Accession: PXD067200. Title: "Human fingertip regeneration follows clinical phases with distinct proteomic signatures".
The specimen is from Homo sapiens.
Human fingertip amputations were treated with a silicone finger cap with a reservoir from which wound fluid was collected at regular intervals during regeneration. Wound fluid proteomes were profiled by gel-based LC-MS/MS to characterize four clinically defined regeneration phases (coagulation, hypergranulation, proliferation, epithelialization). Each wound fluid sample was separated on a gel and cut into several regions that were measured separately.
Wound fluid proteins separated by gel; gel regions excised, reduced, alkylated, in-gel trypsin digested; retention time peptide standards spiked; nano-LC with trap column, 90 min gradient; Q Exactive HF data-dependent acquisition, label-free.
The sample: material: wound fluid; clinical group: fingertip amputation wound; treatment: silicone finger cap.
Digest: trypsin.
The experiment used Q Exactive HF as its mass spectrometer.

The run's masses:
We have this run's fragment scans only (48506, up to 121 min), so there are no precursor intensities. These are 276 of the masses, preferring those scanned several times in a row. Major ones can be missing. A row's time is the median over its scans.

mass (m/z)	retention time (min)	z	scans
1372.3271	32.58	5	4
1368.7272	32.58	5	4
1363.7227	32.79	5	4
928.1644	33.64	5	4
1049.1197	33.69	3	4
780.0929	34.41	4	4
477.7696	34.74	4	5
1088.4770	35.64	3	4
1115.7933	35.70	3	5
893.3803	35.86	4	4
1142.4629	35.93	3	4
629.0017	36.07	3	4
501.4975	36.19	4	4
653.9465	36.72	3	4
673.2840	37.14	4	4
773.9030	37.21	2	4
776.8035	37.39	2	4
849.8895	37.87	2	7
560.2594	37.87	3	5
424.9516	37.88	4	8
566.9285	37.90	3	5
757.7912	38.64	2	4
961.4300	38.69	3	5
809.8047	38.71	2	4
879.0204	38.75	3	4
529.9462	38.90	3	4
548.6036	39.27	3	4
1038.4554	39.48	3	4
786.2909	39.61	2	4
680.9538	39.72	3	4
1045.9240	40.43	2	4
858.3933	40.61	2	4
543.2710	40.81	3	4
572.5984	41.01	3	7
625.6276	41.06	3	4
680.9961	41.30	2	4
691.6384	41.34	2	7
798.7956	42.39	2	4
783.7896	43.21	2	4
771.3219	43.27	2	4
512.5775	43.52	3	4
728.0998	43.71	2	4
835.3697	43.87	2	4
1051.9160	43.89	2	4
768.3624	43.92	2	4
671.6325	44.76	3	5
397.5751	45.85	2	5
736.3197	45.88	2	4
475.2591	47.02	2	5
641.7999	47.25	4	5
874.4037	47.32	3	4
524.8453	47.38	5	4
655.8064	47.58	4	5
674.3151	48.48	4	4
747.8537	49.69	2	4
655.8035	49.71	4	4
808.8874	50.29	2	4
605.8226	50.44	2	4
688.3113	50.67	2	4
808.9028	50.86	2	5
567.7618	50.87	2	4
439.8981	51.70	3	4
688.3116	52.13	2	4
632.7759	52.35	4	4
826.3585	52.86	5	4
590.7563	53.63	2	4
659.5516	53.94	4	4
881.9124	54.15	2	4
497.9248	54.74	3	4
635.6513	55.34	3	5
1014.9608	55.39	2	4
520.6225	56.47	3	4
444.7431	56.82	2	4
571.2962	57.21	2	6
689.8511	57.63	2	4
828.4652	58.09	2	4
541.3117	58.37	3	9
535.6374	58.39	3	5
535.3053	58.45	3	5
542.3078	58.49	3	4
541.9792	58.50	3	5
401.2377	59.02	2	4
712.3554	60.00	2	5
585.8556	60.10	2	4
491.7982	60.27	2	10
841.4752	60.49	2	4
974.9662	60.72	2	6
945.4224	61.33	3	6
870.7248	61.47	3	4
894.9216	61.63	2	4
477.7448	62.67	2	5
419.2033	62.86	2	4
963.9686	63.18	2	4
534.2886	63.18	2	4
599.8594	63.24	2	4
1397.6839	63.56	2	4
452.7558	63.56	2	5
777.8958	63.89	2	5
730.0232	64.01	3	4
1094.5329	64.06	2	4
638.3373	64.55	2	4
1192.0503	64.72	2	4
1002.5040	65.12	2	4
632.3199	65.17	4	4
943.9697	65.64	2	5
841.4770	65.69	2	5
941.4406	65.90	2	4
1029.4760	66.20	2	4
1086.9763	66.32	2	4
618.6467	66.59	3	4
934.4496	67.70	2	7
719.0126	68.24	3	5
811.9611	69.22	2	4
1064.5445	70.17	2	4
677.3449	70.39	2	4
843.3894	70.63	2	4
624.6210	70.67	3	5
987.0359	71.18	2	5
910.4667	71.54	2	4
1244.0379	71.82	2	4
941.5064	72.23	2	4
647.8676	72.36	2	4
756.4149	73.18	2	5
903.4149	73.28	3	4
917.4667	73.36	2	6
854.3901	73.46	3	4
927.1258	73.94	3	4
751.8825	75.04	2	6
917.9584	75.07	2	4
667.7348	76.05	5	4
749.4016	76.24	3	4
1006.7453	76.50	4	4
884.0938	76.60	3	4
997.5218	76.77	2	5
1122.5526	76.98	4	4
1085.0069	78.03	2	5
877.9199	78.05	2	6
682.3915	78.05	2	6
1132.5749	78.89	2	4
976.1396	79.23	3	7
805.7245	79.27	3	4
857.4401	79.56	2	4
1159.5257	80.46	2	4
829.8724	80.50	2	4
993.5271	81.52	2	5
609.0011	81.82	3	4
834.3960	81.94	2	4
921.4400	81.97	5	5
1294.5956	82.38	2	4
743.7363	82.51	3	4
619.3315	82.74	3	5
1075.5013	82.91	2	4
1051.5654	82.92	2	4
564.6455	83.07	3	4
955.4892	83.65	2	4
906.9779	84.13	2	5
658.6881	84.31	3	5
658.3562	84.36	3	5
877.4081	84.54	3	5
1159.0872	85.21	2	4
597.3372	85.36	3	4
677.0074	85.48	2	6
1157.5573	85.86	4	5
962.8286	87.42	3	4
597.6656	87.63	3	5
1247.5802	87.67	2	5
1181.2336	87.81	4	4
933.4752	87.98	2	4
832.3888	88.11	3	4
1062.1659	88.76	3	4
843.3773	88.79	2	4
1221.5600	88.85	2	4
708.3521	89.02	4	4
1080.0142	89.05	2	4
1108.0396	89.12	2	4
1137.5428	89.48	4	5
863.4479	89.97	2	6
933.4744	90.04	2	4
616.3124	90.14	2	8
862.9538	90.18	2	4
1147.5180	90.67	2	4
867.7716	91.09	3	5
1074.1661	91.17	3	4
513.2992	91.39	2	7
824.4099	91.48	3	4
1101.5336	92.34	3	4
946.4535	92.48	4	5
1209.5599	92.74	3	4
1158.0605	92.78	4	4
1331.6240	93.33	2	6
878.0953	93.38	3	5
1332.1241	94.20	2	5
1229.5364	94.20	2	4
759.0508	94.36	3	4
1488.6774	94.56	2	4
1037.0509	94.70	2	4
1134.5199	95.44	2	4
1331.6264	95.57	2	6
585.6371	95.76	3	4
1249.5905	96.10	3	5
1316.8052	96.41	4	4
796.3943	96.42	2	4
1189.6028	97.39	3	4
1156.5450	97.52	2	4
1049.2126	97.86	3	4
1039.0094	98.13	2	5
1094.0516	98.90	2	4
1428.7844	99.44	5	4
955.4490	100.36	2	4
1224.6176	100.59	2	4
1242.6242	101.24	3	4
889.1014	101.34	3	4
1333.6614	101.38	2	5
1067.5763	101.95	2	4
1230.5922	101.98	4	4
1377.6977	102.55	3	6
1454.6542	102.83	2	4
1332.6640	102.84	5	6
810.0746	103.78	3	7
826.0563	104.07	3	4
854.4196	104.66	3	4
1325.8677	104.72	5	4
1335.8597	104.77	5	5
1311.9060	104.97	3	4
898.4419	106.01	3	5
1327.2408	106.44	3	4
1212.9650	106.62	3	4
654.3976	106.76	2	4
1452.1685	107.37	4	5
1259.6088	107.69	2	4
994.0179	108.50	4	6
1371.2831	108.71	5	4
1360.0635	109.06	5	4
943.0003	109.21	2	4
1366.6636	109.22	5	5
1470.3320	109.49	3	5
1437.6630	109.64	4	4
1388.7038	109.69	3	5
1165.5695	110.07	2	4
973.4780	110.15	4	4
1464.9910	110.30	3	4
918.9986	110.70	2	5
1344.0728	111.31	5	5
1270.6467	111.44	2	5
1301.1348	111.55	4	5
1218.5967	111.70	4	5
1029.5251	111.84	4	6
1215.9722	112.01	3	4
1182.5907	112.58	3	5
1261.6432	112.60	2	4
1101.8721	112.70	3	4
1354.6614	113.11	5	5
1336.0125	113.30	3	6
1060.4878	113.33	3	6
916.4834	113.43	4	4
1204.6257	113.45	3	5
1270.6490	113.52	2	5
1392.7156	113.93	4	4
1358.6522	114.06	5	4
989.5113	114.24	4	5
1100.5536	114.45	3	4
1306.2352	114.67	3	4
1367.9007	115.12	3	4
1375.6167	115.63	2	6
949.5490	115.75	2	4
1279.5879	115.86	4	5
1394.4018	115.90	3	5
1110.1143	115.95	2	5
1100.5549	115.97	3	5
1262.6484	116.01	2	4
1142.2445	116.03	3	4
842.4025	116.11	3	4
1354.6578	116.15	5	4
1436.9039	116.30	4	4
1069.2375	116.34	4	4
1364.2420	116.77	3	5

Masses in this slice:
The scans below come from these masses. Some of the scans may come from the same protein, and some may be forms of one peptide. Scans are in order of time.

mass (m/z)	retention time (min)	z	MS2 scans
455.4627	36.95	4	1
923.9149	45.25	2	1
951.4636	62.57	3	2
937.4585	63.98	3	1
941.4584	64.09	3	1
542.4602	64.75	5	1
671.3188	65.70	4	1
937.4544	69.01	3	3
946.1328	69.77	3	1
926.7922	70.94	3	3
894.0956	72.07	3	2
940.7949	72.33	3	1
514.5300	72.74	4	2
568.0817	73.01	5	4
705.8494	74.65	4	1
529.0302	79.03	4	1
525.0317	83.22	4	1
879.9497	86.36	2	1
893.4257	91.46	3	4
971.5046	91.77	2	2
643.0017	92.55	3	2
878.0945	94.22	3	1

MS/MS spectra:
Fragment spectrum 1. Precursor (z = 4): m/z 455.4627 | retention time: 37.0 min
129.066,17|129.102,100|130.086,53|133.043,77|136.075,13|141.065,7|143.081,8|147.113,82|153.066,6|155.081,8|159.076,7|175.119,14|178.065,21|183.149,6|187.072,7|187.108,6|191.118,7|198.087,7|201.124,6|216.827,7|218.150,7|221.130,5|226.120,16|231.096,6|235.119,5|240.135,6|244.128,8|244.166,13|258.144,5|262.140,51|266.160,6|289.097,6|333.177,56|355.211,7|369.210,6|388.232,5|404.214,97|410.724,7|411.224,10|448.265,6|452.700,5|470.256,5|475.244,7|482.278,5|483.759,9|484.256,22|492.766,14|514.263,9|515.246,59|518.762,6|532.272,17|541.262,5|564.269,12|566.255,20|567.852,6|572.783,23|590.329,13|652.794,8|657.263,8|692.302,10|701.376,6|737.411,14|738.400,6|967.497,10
Peptide call: RYKAAFTEC(cam)C(cam)QAADK, firm, 99%
Protein: Albumin (ALB, P02768)
Interpreted peaks: y1-18 129.102 | y1-17 130.086 | immonium C(cam) 133.043 | immonium Y 136.075 | internal-AA 143.081 | y1 147.113 | internal-AD-28 159.076 | internal-AD 187.072 | internal-TE 231.096 | y2-18 244.128 | y2 262.140 | internal-C(cam)Q 289.097 | y3 333.177 | b6^2 369.210 | y4 404.214 | b7-18^2 410.724 | b3 448.265 | b8-18^2 475.244 | b8^2 484.256 | y5-18 514.263 | y5-17 515.246 | y5 532.272 | b9^2 564.269 | y6 692.302 | b6 737.411 | b8 967.497

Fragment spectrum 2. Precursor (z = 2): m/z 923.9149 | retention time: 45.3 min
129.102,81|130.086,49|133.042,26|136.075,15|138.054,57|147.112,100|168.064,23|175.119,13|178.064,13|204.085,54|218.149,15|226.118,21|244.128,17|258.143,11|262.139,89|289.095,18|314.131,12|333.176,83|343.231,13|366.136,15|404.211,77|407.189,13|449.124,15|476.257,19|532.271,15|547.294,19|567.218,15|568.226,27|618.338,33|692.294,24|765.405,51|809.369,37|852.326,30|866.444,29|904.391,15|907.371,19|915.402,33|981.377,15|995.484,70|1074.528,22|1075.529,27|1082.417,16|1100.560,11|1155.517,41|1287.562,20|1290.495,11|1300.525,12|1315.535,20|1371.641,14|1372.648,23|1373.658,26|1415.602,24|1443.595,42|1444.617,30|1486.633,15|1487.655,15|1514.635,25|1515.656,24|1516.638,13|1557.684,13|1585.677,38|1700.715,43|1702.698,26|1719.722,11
Against scan 1, the neutral mass is about 27.99 Da heavier. Recurring here: scan 1's y1, y2, y3, y4, y5 and y6. Shifted by that mass: scan 1's b3 to 476.257, b6 to 765.405, b8 to 995.484.
Peptide call: RYK(fo)AAFTEC(cam)C(cam)QAADK, good, 90%
Protein: Albumin (ALB, P02768)
Interpreted peaks: y1-18 129.102 | y1-17 130.086 | immonium C(cam) 133.042 | immonium Y 136.075 | y1 147.112 | y2-18 244.128 | y2 262.139 | internal-C(cam)Q 289.095 | y3 333.176 | y4 404.211 | internal-C(cam)C(cam)Q 449.124 | b3 476.257 | y5 532.271 | b4 547.294 | b5 618.338 | y6 692.294 | b6 765.405 | y7 852.326 | b7 866.444 | parent-17^2 915.402 | y8 981.377 | b8 995.484 | y9 1082.417 | b9 1155.517 | y11 1300.525 | b10 1315.535 | a11 1415.602 | b11 1443.595 | b12 1514.635 | a13 1557.684 | b13 1585.677 | b14 1700.715

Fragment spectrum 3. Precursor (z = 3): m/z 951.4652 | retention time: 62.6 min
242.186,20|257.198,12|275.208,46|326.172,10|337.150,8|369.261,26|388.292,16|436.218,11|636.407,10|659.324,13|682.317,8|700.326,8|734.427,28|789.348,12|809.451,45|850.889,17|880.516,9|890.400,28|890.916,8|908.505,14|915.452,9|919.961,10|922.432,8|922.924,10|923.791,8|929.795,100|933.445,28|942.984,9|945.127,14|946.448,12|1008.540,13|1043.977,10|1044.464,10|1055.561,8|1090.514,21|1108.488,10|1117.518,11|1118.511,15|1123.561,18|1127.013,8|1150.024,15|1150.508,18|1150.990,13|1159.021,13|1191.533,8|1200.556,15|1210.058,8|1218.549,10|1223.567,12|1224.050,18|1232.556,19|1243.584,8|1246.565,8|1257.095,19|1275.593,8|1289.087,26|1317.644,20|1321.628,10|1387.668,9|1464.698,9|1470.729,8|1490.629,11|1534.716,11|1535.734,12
Peptide call: no reliable match

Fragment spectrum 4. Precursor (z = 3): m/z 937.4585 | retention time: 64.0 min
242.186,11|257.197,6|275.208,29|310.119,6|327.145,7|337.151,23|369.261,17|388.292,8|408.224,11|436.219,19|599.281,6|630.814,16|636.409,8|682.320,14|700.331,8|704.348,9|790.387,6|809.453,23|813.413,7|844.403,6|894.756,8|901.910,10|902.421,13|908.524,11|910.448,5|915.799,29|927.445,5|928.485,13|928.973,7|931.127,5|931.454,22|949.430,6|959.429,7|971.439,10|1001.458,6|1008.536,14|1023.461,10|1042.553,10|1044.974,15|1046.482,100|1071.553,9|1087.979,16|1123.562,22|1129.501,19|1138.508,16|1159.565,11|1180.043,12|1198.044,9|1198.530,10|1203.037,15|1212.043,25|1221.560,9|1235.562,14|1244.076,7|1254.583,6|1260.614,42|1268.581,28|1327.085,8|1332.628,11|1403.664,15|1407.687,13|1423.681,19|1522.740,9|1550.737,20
Peptide call: LVRPEVDVM(diox)C(cam)TAFHDNEETFLKK, good, 90%
Protein: Albumin (ALB, P02768)
Interpreted peaks: internal-LK 242.186 | y2-18 257.197 | y2 275.208 | b3 369.261 | y3 388.292 | y10^2 630.814 | y5 636.409 | y11^2 704.348 | y13^2 790.387 | b7 809.453 | b14^2 844.403 | b15^2 901.910 | b8 908.524 | parent-18^3 931.454 | y16^2 1001.458 | y8 1008.536 | b17^2 1023.461 | b9 1071.553 | b18^2 1087.979 | y9 1123.562 | b19-18^2 1129.501 | b19^2 1138.508 | b20-18^2 1203.037 | b20^2 1212.043 | y20^2 1221.560 | y10 1260.614 | b21^2 1268.581 | b11 1332.628 | b12 1403.664 | y11 1407.687 | a13 1522.740 | b13 1550.737

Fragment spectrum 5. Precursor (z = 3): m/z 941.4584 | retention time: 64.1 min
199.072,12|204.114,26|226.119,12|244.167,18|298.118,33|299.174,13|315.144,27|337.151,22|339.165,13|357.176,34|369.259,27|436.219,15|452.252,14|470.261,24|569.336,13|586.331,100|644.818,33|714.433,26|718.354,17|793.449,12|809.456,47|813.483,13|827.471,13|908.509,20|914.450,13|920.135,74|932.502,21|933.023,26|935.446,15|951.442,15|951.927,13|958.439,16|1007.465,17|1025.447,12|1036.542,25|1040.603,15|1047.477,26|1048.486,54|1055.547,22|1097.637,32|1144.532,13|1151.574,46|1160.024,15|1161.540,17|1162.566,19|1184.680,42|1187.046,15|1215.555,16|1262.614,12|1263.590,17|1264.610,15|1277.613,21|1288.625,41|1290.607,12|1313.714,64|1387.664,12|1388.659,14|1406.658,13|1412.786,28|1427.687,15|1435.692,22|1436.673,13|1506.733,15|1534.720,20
Peptide call: LVRPEVDVM(ox)C(cam)TAFHDNEET(fo)FLKK, speculative, 20%; else LVRPEVDVM(ox)C(cam)TAFHDNEETFLK(fo)K, speculative, 15%
Too few site-determining ions to place the modification firmly.
Protein: Albumin (ALB, P02768), if the peptide is right
Interpreted peaks (first sequence): b3 369.259 | y10^2 644.818 | y11^2 718.354 | y6 793.449 | b7 809.456 | b8 908.509 | parent-18^3 935.446 | y16^2 1007.465 | y8 1036.542 | b9 1055.547 | y9 1151.574 | y10 1288.625 | b12 1387.664 | b12 M+1 1388.659 | y11 1435.692 | y12 1506.733 | b13 1534.720

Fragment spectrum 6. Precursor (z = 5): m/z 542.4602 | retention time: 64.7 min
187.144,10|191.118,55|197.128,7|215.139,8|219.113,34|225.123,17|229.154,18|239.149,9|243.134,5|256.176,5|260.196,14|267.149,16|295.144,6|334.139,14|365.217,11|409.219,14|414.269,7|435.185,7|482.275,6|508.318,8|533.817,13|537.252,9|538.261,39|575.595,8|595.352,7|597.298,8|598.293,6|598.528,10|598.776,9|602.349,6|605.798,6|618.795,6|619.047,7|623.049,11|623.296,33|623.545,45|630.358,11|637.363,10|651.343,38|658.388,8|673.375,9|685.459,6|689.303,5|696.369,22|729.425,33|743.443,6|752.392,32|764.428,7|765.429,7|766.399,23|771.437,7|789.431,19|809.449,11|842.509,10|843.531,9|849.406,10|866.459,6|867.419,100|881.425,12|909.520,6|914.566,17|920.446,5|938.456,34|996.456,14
Peptide call: no confident match

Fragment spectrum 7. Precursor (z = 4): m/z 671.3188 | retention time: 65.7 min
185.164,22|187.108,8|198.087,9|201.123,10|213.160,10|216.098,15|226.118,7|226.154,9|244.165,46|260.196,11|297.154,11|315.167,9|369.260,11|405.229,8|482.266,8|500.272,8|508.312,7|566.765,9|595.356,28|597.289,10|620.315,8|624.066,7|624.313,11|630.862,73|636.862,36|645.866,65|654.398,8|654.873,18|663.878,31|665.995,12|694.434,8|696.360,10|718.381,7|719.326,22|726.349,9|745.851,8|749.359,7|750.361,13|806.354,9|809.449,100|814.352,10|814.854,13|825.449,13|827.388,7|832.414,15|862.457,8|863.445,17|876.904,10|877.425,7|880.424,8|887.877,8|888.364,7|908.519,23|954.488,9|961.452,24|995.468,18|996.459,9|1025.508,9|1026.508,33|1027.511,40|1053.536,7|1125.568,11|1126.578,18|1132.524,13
Peptide call: unidentified

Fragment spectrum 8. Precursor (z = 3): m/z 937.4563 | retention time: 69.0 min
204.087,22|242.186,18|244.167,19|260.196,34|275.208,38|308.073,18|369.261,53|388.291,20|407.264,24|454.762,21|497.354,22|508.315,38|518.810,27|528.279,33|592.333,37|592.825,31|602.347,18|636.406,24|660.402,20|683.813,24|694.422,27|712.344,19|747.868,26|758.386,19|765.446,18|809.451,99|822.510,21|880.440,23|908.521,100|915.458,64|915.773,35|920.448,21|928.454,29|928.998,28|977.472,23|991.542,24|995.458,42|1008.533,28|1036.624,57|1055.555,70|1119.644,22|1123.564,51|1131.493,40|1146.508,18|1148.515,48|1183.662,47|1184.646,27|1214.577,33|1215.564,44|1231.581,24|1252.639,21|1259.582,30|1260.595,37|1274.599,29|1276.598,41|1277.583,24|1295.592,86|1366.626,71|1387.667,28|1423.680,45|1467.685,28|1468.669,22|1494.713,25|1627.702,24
The same precursor as scan 4, but 5 min later. A modification may sit on another residue here, which would move the fragments between the two sites. Shared peaks include that scan's b3, b7, b8, y2, y3, y5, y8 and y9.
Peptide call: LVRPEVDVM(ox)C(cam)TAFH(ox)DNEETFLKK, good, 90%
Protein: Albumin (ALB, P02768)
Interpreted peaks: y2 275.208 | b3 369.261 | y3 388.291 | b8^2 454.762 | b9^2 528.279 | y5 636.406 | b6 694.422 | y11^2 712.344 | y12^2 747.868 | y6 765.446 | b7 809.451 | b8 908.521 | y8 1008.533 | b9 1055.555 | y9 1123.564 | b11-64 1252.639 | y10-17 1259.582 | y10-17 M+1 1260.595 | y10 1276.598 | b12 1387.667 | y11 1423.680 | y12 1494.713

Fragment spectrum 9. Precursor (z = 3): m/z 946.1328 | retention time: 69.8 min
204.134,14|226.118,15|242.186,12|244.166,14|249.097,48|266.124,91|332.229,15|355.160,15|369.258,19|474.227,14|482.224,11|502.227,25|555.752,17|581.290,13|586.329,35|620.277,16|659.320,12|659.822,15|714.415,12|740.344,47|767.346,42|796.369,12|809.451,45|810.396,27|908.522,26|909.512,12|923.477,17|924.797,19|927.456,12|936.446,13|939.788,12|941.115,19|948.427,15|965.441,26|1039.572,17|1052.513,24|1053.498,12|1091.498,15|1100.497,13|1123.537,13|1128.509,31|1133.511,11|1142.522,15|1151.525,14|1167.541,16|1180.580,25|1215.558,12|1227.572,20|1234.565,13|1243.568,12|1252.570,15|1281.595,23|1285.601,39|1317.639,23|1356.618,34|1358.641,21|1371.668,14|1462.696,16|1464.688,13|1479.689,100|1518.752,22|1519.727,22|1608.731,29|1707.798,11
Peptide call: LVRPEVDVMC(cam)TAFHDNEETFLK(cm)K, speculative, 30%
Protein: Albumin (ALB, P02768), if the peptide is right
Interpreted peaks: b3 369.258 | y10^2 659.822 | b7 809.451 | y13-18^2 810.396 | b8 908.522 | b9 1039.572 | y20^2 1234.565 | b21-18^2 1243.568 | b21^2 1252.570 | b12 1371.668 | b13 1518.752 | y12-17 1519.727

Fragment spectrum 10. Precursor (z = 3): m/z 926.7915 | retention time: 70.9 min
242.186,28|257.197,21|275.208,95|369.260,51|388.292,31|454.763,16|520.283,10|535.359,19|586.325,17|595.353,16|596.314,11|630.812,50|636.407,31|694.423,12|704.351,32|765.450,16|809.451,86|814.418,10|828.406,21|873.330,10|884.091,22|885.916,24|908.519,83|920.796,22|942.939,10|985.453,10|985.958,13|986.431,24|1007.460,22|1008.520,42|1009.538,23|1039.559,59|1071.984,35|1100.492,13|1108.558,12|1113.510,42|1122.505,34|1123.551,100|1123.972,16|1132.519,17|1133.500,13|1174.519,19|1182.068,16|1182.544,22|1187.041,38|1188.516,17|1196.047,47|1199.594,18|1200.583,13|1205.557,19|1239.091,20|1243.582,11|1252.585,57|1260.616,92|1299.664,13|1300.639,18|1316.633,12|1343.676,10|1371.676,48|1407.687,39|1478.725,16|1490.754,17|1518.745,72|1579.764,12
Relative to scan 8, the neutral mass is about 31.99 Da lighter. Shared peaks include that scan's b7, b8, b8^2, y2, y3, y5, y6 and y9.
Peptide call: LVRPEVDVMC(cam)TAFHDNEETFLKK, firm, 99%
Protein: Albumin (ALB, P02768)
Interpreted peaks: internal-LK 242.186 | y2-18 257.197 | y2 275.208 | b3 369.260 | y3 388.292 | b8^2 454.763 | b9^2 520.283 | y4 535.359 | b5 595.353 | y10^2 630.812 | y5 636.407 | b6 694.423 | y11^2 704.351 | y6 765.450 | b7 809.451 | b14^2 828.406 | b15^2 885.916 | b8 908.519 | parent-18^3 920.796 | b16^2 942.939 | y16^2 985.453 | y16^2 M+1 985.958 | b17^2 1007.460 | b9 1039.559 | b18^2 1071.984 | b19-18^2 1113.510 | b19^2 1122.505 | y9 1123.551 | b20-18^2 1187.041 | b20^2 1196.047 | b10 1199.594 | y20^2 1205.557 | y10-17 1243.582 | b21^2 1252.585 | y10 1260.616 | b11 1300.639 | b22^2 1316.633 | a12 1343.676 | b12 1371.676 | y11 1407.687 | y12 1478.725 | a13 1490.754 | b13 1518.745 | y13 1579.764

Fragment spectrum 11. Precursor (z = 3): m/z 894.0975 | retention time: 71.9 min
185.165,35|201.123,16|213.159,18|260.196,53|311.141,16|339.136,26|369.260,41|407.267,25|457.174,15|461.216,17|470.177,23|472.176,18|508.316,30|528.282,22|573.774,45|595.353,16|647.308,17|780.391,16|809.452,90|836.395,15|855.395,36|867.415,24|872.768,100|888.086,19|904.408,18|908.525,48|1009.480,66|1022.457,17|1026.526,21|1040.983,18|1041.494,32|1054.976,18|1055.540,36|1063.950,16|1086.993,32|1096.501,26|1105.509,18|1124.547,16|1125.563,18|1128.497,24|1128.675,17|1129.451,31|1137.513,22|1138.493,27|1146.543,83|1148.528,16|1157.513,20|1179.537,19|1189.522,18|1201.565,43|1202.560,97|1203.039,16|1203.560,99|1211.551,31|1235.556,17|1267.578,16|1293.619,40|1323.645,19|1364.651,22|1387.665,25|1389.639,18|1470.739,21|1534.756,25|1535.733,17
Peptide call: LVRPEVDVM(ox)C(cam)TAFHDNE(me)ETFLK, tentative, 50%; else LVRPEVDVM(ox)C(cam)TAFHD(me)NEETFLK, speculative, 20%; else LVRPEVDVM(ox)C(cam)TAFHDNEE(me)TFLK, speculative, 15%
Too few site-determining ions to place the modification firmly.
Protein: Albumin (ALB, P02768)
Interpreted peaks (first sequence): a2 185.165 | b2 213.159 | y2 260.196 | b3 369.260 | y3 407.267 | y4 508.316 | b9^2 528.282 | y9^2 573.774 | b5 595.353 | y10^2 647.308 | b7 809.452 | b14^2 836.395 | parent-64^3 872.768 | parent-18^3 888.086 | b8 908.525 | y8 1009.480 | b17^2 1022.457 | b9 1055.540 | b18^2 1086.993 | b19-18^2 1128.497 | b19^2 1137.513 | y9 1146.543 | b21^2 1267.578 | y10 1293.619 | y11 1364.651 | b12 1387.665 | b13-64 1470.739 | b13 1534.756

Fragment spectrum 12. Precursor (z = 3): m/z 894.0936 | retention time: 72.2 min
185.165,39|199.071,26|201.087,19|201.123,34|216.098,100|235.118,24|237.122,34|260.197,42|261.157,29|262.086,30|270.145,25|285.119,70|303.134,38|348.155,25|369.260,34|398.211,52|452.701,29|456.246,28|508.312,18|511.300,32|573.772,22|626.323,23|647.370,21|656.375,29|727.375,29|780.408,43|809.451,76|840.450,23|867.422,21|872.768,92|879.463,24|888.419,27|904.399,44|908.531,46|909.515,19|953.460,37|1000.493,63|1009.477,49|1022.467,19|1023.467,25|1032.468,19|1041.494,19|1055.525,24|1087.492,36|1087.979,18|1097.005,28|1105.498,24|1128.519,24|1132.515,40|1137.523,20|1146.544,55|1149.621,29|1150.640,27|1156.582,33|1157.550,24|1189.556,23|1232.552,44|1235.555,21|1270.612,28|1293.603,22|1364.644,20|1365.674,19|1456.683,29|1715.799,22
Against scan 8, this peptide measures about 130.09 Da lighter. Shared peaks include that scan's b3, b7 and b8. Moved by the same mass: scan 8's y11 to 1293.603 (y10 here), y12 to 1364.644 (y11 here).
Peptide call: LVRPEVDVM(ox)C(cam)TAFHDNE(me)ETFLK, fair, 65%; else LVRPEVDVM(ox)C(cam)TAFHD(me)NEETFLK, speculative, 15%; else LVRPEVDVM(ox)C(cam)TAFHDNEE(me)TFLK, speculative, 10%
Too few site-determining ions to place the modification firmly.
Protein: Albumin (ALB, P02768)
Interpreted peaks (first sequence): a2 185.165 | y2 260.197 | b3 369.260 | y4 508.312 | y9^2 573.772 | y6 780.408 | b7 809.451 | parent-17^3 888.419 | b8 908.531 | y8 1009.477 | b17^2 1022.467 | y9-18 1128.519 | b19^2 1137.523 | y9 1146.544 | y10 1293.603 | y11 1364.644

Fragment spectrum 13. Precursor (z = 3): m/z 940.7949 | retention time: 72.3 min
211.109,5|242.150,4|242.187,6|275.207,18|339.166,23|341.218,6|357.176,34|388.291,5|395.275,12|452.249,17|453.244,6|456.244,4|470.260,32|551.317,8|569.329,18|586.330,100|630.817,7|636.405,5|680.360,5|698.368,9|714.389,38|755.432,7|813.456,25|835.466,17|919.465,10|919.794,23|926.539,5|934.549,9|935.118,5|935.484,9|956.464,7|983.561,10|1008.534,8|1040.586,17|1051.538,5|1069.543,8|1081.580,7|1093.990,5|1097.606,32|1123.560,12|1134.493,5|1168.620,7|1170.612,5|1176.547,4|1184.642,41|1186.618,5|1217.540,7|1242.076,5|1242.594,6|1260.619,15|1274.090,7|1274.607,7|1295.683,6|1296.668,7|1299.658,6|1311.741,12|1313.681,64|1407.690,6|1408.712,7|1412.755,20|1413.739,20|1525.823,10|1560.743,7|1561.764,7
Relative to scan 8, this peptide measures about 10.02 Da heavier. Shared peaks include scan 8's y2, y3, y5, y8 and y9.
Peptide call: (+26)-LVRPEVDVM(ox)C(cam)TAFHDNEETFLKK, fair, 70%
Protein: Albumin (ALB, P02768), if the peptide is right
Interpreted peaks: y2 275.207 | y3 388.291 | b3 395.275 | y10^2 630.817 | y5 636.405 | b7 835.466 | parent-64^3 919.465 | parent-64^3 M+1 919.794 | parent-17^3 935.118 | y8 1008.534 | b9 1081.580 | y9 1123.560 | y10 1260.619 | y11 1407.690 | b13 1560.743 | y13-18 1561.764

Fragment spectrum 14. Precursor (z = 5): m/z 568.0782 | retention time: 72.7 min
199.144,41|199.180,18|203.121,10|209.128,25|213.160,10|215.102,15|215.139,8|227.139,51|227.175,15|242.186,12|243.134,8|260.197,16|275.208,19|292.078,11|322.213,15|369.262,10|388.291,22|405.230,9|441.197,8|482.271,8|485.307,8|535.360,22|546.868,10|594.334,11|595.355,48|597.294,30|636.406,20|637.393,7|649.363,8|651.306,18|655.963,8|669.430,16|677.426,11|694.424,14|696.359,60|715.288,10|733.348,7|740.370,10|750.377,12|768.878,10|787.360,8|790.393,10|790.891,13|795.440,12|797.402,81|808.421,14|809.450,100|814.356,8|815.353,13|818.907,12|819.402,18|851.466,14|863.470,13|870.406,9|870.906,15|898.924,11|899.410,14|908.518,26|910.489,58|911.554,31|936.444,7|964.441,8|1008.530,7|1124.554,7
Peptide call: unidentified

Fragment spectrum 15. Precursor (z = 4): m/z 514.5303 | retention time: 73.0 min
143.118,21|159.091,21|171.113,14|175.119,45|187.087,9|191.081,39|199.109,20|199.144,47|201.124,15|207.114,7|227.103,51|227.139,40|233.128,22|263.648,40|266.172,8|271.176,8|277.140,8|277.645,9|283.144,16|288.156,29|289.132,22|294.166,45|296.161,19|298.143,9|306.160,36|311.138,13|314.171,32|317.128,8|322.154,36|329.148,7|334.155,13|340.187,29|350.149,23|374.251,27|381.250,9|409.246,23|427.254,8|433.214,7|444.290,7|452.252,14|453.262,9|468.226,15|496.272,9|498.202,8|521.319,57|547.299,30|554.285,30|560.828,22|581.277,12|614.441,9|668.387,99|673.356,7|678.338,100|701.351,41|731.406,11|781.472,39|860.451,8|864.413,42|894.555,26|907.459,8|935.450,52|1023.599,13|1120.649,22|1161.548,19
Peptide call: RHPYFYAPELLFFAKR, firm, 99%
Protein: Albumin (ALB, P02768)
Interpreted peaks: y1 175.119 | internal-PE-28 199.109 | internal-PE 227.103 | a2 266.172 | b2-17 277.140 | b4^2 277.645 | internal-YF-28 283.144 | b2 294.166 | internal-YF 311.138 | internal-PEL 340.187 | y3 374.251 | y11^3 452.252 | b7^2 468.226 | y4 521.319 | b4 554.285 | y9^2 560.828 | b9^2 581.277 | y5 668.387 | a5 673.356 | b5 701.351 | y6 781.472 | b6 864.413 | y7 894.555 | a7 907.459 | b7 935.450 | y8 1023.599 | y9 1120.649 | b9 1161.548

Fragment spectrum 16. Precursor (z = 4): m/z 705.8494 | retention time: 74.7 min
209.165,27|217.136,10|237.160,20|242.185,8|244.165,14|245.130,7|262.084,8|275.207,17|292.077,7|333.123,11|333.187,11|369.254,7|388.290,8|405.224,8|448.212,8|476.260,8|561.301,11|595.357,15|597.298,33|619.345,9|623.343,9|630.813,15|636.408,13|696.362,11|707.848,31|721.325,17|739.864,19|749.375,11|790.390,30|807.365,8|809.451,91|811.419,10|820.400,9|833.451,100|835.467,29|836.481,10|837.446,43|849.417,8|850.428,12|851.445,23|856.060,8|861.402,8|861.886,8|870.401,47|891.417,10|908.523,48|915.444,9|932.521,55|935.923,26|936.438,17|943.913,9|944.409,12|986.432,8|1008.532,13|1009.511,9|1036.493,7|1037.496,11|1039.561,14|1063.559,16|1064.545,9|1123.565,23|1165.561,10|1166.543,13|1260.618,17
Peptide call: no peptide assigned

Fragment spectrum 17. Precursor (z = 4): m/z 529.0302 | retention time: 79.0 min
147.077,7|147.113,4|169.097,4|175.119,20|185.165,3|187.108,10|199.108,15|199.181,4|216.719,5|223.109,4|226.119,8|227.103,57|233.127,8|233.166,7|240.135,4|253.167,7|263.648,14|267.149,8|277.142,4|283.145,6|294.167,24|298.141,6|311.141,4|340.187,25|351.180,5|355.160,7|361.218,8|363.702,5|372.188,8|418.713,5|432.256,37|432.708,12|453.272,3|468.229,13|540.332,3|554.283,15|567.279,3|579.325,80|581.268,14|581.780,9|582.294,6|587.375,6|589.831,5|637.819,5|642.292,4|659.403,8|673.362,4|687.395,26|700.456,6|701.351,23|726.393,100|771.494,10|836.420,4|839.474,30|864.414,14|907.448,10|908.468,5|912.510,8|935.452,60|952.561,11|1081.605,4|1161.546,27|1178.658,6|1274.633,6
Relative to scan 15, this peptide measures about 58.00 Da heavier. Recurring here: scan 15's b2, b4, b5, b6, b7, b7^2, b9 and y1. Moved by the same mass: that scan's y3 to 432.256, y4 to 579.325, y5 to 726.393, y6 to 839.474, y7 to 952.561.
Peptide call: RHPYFYAPELLFFAK(cm)R, fair, 75%
Protein: Albumin (ALB, P02768), if the peptide is right
Interpreted peaks: internal-AP 169.097 | y1 175.119 | b3-18^2 187.108 | internal-PE-28 199.108 | internal-PE 227.103 | b2-17 277.142 | internal-YF-28 283.145 | b2 294.167 | internal-APE 298.141 | internal-YF 311.141 | internal-PEL 340.187 | b5^2 351.180 | y2 361.218 | y5^2 363.702 | y3 432.256 | b6^2 432.708 | internal-PELL 453.272 | b7^2 468.229 | b4 554.283 | y4 579.325 | y9^2 589.831 | b10^2 637.819 | internal-PYFYA 642.292 | b5 701.351 | y5 726.393 | a6 836.420 | y6 839.474 | b6 864.414 | b7 935.452 | y7 952.561 | y8 1081.605 | b9 1161.546 | y9 1178.658 | b10 1274.633

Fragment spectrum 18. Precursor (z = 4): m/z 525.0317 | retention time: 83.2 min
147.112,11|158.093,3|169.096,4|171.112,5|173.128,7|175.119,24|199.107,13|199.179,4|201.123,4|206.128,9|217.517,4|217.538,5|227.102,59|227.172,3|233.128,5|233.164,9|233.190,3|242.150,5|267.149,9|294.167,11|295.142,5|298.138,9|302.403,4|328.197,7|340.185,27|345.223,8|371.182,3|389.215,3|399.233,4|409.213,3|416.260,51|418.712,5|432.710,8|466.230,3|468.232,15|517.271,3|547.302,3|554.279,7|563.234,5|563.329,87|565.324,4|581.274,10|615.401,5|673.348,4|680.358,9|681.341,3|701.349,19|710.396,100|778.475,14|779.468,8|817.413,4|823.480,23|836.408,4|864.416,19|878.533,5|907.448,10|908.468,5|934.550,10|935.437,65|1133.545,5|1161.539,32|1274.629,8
Against scan 15, this peptide measures about 42.01 Da heavier. The peaks in common include scan 15's b2, b4, b5, b6, b7^2, b9, b9^2 and y1. Shifted by that mass: that scan's y3 to 416.260, y4 to 563.329, y5 to 710.396, y6 to 823.480.
Peptide call: RHPYFYAPELLFFAK(ac)R, good, 90%
Protein: Albumin (ALB, P02768)
Interpreted peaks: y1-17 158.093 | internal-AP 169.096 | y1 175.119 | internal-PE-28 199.107 | internal-PE 227.102 | internal-AK(ac) 242.150 | internal-FF-28 267.149 | b2 294.167 | internal-FF 295.142 | internal-APE 298.138 | y2-17 328.197 | internal-PEL 340.185 | y2 345.223 | internal-FAK(ac) 389.215 | y3-17 399.233 | y3 416.260 | b6^2 432.710 | b7^2 468.232 | b4 554.279 | y4 563.329 | b9^2 581.274 | b5 701.349 | y5 710.396 | y6 823.480 | b6 864.416 | a9 1133.545 | b9 1161.539 | b10 1274.629

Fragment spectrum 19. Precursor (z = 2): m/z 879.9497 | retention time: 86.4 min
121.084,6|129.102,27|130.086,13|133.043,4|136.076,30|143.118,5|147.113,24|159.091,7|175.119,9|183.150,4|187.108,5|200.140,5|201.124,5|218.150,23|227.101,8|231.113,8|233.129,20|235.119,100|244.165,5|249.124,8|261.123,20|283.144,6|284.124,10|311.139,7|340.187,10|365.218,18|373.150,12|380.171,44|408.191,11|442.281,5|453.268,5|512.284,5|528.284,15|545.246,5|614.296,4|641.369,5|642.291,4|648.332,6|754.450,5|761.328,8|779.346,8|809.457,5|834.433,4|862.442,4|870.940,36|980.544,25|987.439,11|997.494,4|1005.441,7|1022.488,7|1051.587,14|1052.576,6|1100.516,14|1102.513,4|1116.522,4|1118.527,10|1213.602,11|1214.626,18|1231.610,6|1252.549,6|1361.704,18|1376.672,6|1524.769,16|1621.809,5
Peptide call: unassigned

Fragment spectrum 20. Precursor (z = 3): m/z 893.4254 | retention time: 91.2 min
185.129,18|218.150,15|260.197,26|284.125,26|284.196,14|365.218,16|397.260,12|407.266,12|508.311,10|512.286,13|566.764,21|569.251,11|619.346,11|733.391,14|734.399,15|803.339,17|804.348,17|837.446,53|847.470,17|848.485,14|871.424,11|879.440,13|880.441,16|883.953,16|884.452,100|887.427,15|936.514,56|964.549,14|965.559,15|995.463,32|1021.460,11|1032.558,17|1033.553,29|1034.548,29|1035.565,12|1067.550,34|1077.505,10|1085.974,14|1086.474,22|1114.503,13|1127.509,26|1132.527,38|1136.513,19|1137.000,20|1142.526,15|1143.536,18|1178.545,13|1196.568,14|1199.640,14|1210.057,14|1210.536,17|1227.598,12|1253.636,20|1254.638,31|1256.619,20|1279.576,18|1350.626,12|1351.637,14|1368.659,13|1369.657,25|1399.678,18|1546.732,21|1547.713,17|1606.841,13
Peptide call: (fo)-LVRPEVDVMC(cam)TAFHDNEETFLK, fair, 80%
Protein: Albumin (ALB, P02768), if the peptide is right
Interpreted peaks: y2 260.197 | b3 397.260 | y3 407.266 | y4 508.311 | y9^2 566.764 | y5-18 619.346 | b7 837.446 | y7 880.441 | parent-18^3 887.427 | b8 936.514 | y8 995.463 | b17^2 1021.460 | b9 1067.550 | b18^2 1085.974 | b18^2 M+1 1086.474 | y9-18 1114.503 | b19-18^2 1127.509 | y9 1132.527 | b19^2 1136.513 | b20^2 1210.057 | b10-17 1210.536 | b10 1227.598 | y10 1279.576 | y11 1350.626 | y11 M+1 1351.637 | b12 1399.678 | b13 1546.732

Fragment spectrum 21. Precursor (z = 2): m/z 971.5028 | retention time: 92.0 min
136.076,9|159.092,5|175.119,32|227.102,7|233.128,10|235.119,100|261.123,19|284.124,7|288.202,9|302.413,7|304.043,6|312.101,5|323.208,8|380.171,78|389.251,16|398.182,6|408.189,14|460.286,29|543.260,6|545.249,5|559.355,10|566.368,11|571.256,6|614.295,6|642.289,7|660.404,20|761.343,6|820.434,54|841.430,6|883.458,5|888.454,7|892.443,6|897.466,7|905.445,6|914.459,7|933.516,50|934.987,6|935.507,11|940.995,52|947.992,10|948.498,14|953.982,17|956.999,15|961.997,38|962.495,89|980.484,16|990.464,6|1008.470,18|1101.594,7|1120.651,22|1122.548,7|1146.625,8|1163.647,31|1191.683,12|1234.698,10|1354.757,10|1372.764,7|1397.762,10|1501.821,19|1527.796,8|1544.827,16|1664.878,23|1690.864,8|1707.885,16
Peptide call: HPYFYAPELLFFAK(carb)R, speculative, 35%
Protein: Albumin (ALB, P02768), if the peptide is right
Interpreted peaks: immonium Y 136.076 | y1 175.119 | b2 235.119 | b3-18 380.171 | b3 398.182 | internal-PYF 408.189 | b4 545.249 | internal-PYFY 571.256 | internal-PYFYA 642.289 | b6-18 761.343 | parent-18^2 962.495 | y9-17 1146.625 | y9 1163.647 | y10 1234.698 | y11 1397.762 | y12-17 1527.796 | y12 1544.827 | y13-17 1690.864 | y13 1707.885

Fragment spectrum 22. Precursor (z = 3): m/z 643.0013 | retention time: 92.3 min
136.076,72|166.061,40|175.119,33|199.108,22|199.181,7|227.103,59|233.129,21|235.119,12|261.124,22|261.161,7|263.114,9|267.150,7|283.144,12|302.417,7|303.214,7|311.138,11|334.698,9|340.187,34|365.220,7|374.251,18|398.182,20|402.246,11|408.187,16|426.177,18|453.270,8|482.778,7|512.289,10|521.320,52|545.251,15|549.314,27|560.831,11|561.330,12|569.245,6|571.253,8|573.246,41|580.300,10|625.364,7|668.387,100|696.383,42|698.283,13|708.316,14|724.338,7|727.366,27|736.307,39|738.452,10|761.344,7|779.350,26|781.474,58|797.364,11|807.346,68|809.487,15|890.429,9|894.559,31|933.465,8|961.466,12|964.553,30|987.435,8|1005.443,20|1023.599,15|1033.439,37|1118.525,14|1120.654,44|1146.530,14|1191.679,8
Relative to scan 15, this peptide measures about 128.11 Da lighter. Shared peaks include that scan's y3, y4, y5, y6, y7, y8, y9 and y9^2. Moved by the same mass: that scan's b2 to 166.061 (b1 here), b4 to 426.177 (b3 here), b5 to 573.246 (b4 here), b6 to 736.307 (b5 here), b7 to 807.346 (b6 here).
Peptide call: (fo)-HPYFYAPELLFFAKR, good, 85%
Protein: Albumin (ALB, P02768)
Interpreted peaks: immonium Y 136.076 | b1 166.061 | y1 175.119 | internal-PE-28 199.108 | internal-PE 227.103 | internal-PY-28 233.129 | a2 235.119 | internal-PY 261.124 | y4^2 261.161 | b2 263.114 | internal-YF-28 283.144 | y2 303.214 | internal-YF 311.138 | y5^2 334.698 | internal-PEL 340.187 | y3 374.251 | a3 398.182 | b3 426.177 | internal-PELL 453.270 | y4 521.320 | a4 545.251 | y9^2 560.831 | y9^2 M+1 561.330 | internal-PYFY 571.253 | b4 573.246 | y5 668.387 | a5 708.316 | b5 736.307 | a6 779.350 | y6 781.474 | b6 807.346 | y7 894.559 | a8 1005.443 | y8 1023.599 | b8 1033.439 | a9 1118.525 | y9 1120.654 | b9 1146.530 | y10 1191.679

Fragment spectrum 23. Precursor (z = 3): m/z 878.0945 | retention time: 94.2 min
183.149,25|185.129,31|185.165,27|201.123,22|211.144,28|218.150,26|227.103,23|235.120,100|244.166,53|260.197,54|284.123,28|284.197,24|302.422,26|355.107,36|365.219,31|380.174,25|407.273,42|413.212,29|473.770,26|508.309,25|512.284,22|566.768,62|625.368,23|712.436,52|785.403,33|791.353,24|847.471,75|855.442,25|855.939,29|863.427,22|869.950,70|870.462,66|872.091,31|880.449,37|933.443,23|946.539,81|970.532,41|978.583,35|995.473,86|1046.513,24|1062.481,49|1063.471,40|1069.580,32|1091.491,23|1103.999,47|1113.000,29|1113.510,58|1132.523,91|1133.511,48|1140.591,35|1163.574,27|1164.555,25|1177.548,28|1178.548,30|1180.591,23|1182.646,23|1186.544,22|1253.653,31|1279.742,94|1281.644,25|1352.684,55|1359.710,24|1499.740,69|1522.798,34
Peptide call: LVRPEVD(-h2o)VMC(cam)TAFHDNEETFLK, speculative, 25%; else LVRPEVDVMC(cam)T(-h2o)AFHDNEETFLK, speculative, 5%; else LVRPE(-h2o)VDVMC(cam)TAFHDNEETFLK, speculative, 5%
Too few site-determining ions to place the modification firmly.
Protein: Albumin (ALB, P02768), if the peptide is right
Interpreted peaks (first sequence): a2 185.165 | y2 260.197 | y3 407.273 | y4 508.309 | y9^2 566.768 | y7-17 863.427 | parent-18^3 872.091 | y7 880.449 | y8 995.473 | b19^2 1113.510 | y9 1132.523 | b10-18 1163.574 | b10-17 1164.555

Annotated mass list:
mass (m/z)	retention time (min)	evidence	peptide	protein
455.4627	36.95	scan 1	RYKAAFTEC(cam)C(cam)QAADK	ALB
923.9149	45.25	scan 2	RYK(fo)AAFTEC(cam)C(cam)QAADK	ALB
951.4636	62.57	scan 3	unknown	-
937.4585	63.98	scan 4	LVRPEVDVM(diox)C(cam)TAFHDNEETFLKK	ALB
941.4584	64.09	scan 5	LVRPEVDVM(ox)C(cam)TAFHDNEET(fo)FLKK (only a guess)	ALB, if the peptide is right
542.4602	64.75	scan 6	unknown	-
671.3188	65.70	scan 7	unknown	-
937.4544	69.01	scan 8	LVRPEVDVM(ox)C(cam)TAFH(ox)DNEETFLKK	ALB
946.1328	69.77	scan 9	LVRPEVDVMC(cam)TAFHDNEETFLK(cm)K (only a guess)	ALB, if the peptide is right
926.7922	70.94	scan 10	LVRPEVDVMC(cam)TAFHDNEETFLKK	ALB
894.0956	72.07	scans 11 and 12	LVRPEVDVM(ox)C(cam)TAFHDNE(me)ETFLK (site uncertain)	ALB
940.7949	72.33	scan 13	(+26)-LVRPEVDVM(ox)C(cam)TAFHDNEETFLKK (uncertain)	ALB, if the peptide is right
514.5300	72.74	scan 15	RHPYFYAPELLFFAKR	ALB
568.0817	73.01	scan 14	unknown	-
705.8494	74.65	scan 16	unknown	-
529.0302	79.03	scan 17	RHPYFYAPELLFFAK(cm)R (uncertain)	ALB, if the peptide is right
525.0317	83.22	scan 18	RHPYFYAPELLFFAK(ac)R	ALB
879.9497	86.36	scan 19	unknown	-
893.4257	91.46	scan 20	(fo)-LVRPEVDVMC(cam)TAFHDNEETFLK (uncertain)	ALB, if the peptide is right
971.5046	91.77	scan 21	HPYFYAPELLFFAK(carb)R (only a guess)	ALB, if the peptide is right
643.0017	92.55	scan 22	(fo)-HPYFYAPELLFFAKR	ALB
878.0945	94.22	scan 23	LVRPEVD(-h2o)VMC(cam)TAFHDNEETFLK (only a guess)	ALB, if the peptide is right

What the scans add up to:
- Scans 1, 2, 4, 8, 10, 11, 12, 15, 18 and 22: 5 peptides of Albumin (ALB, P02768). These scans cover residues 139-161 and 169-198 of its 609 residues. Scans 5, 9, 13, 17, 20, 21 and 23 may belong here too.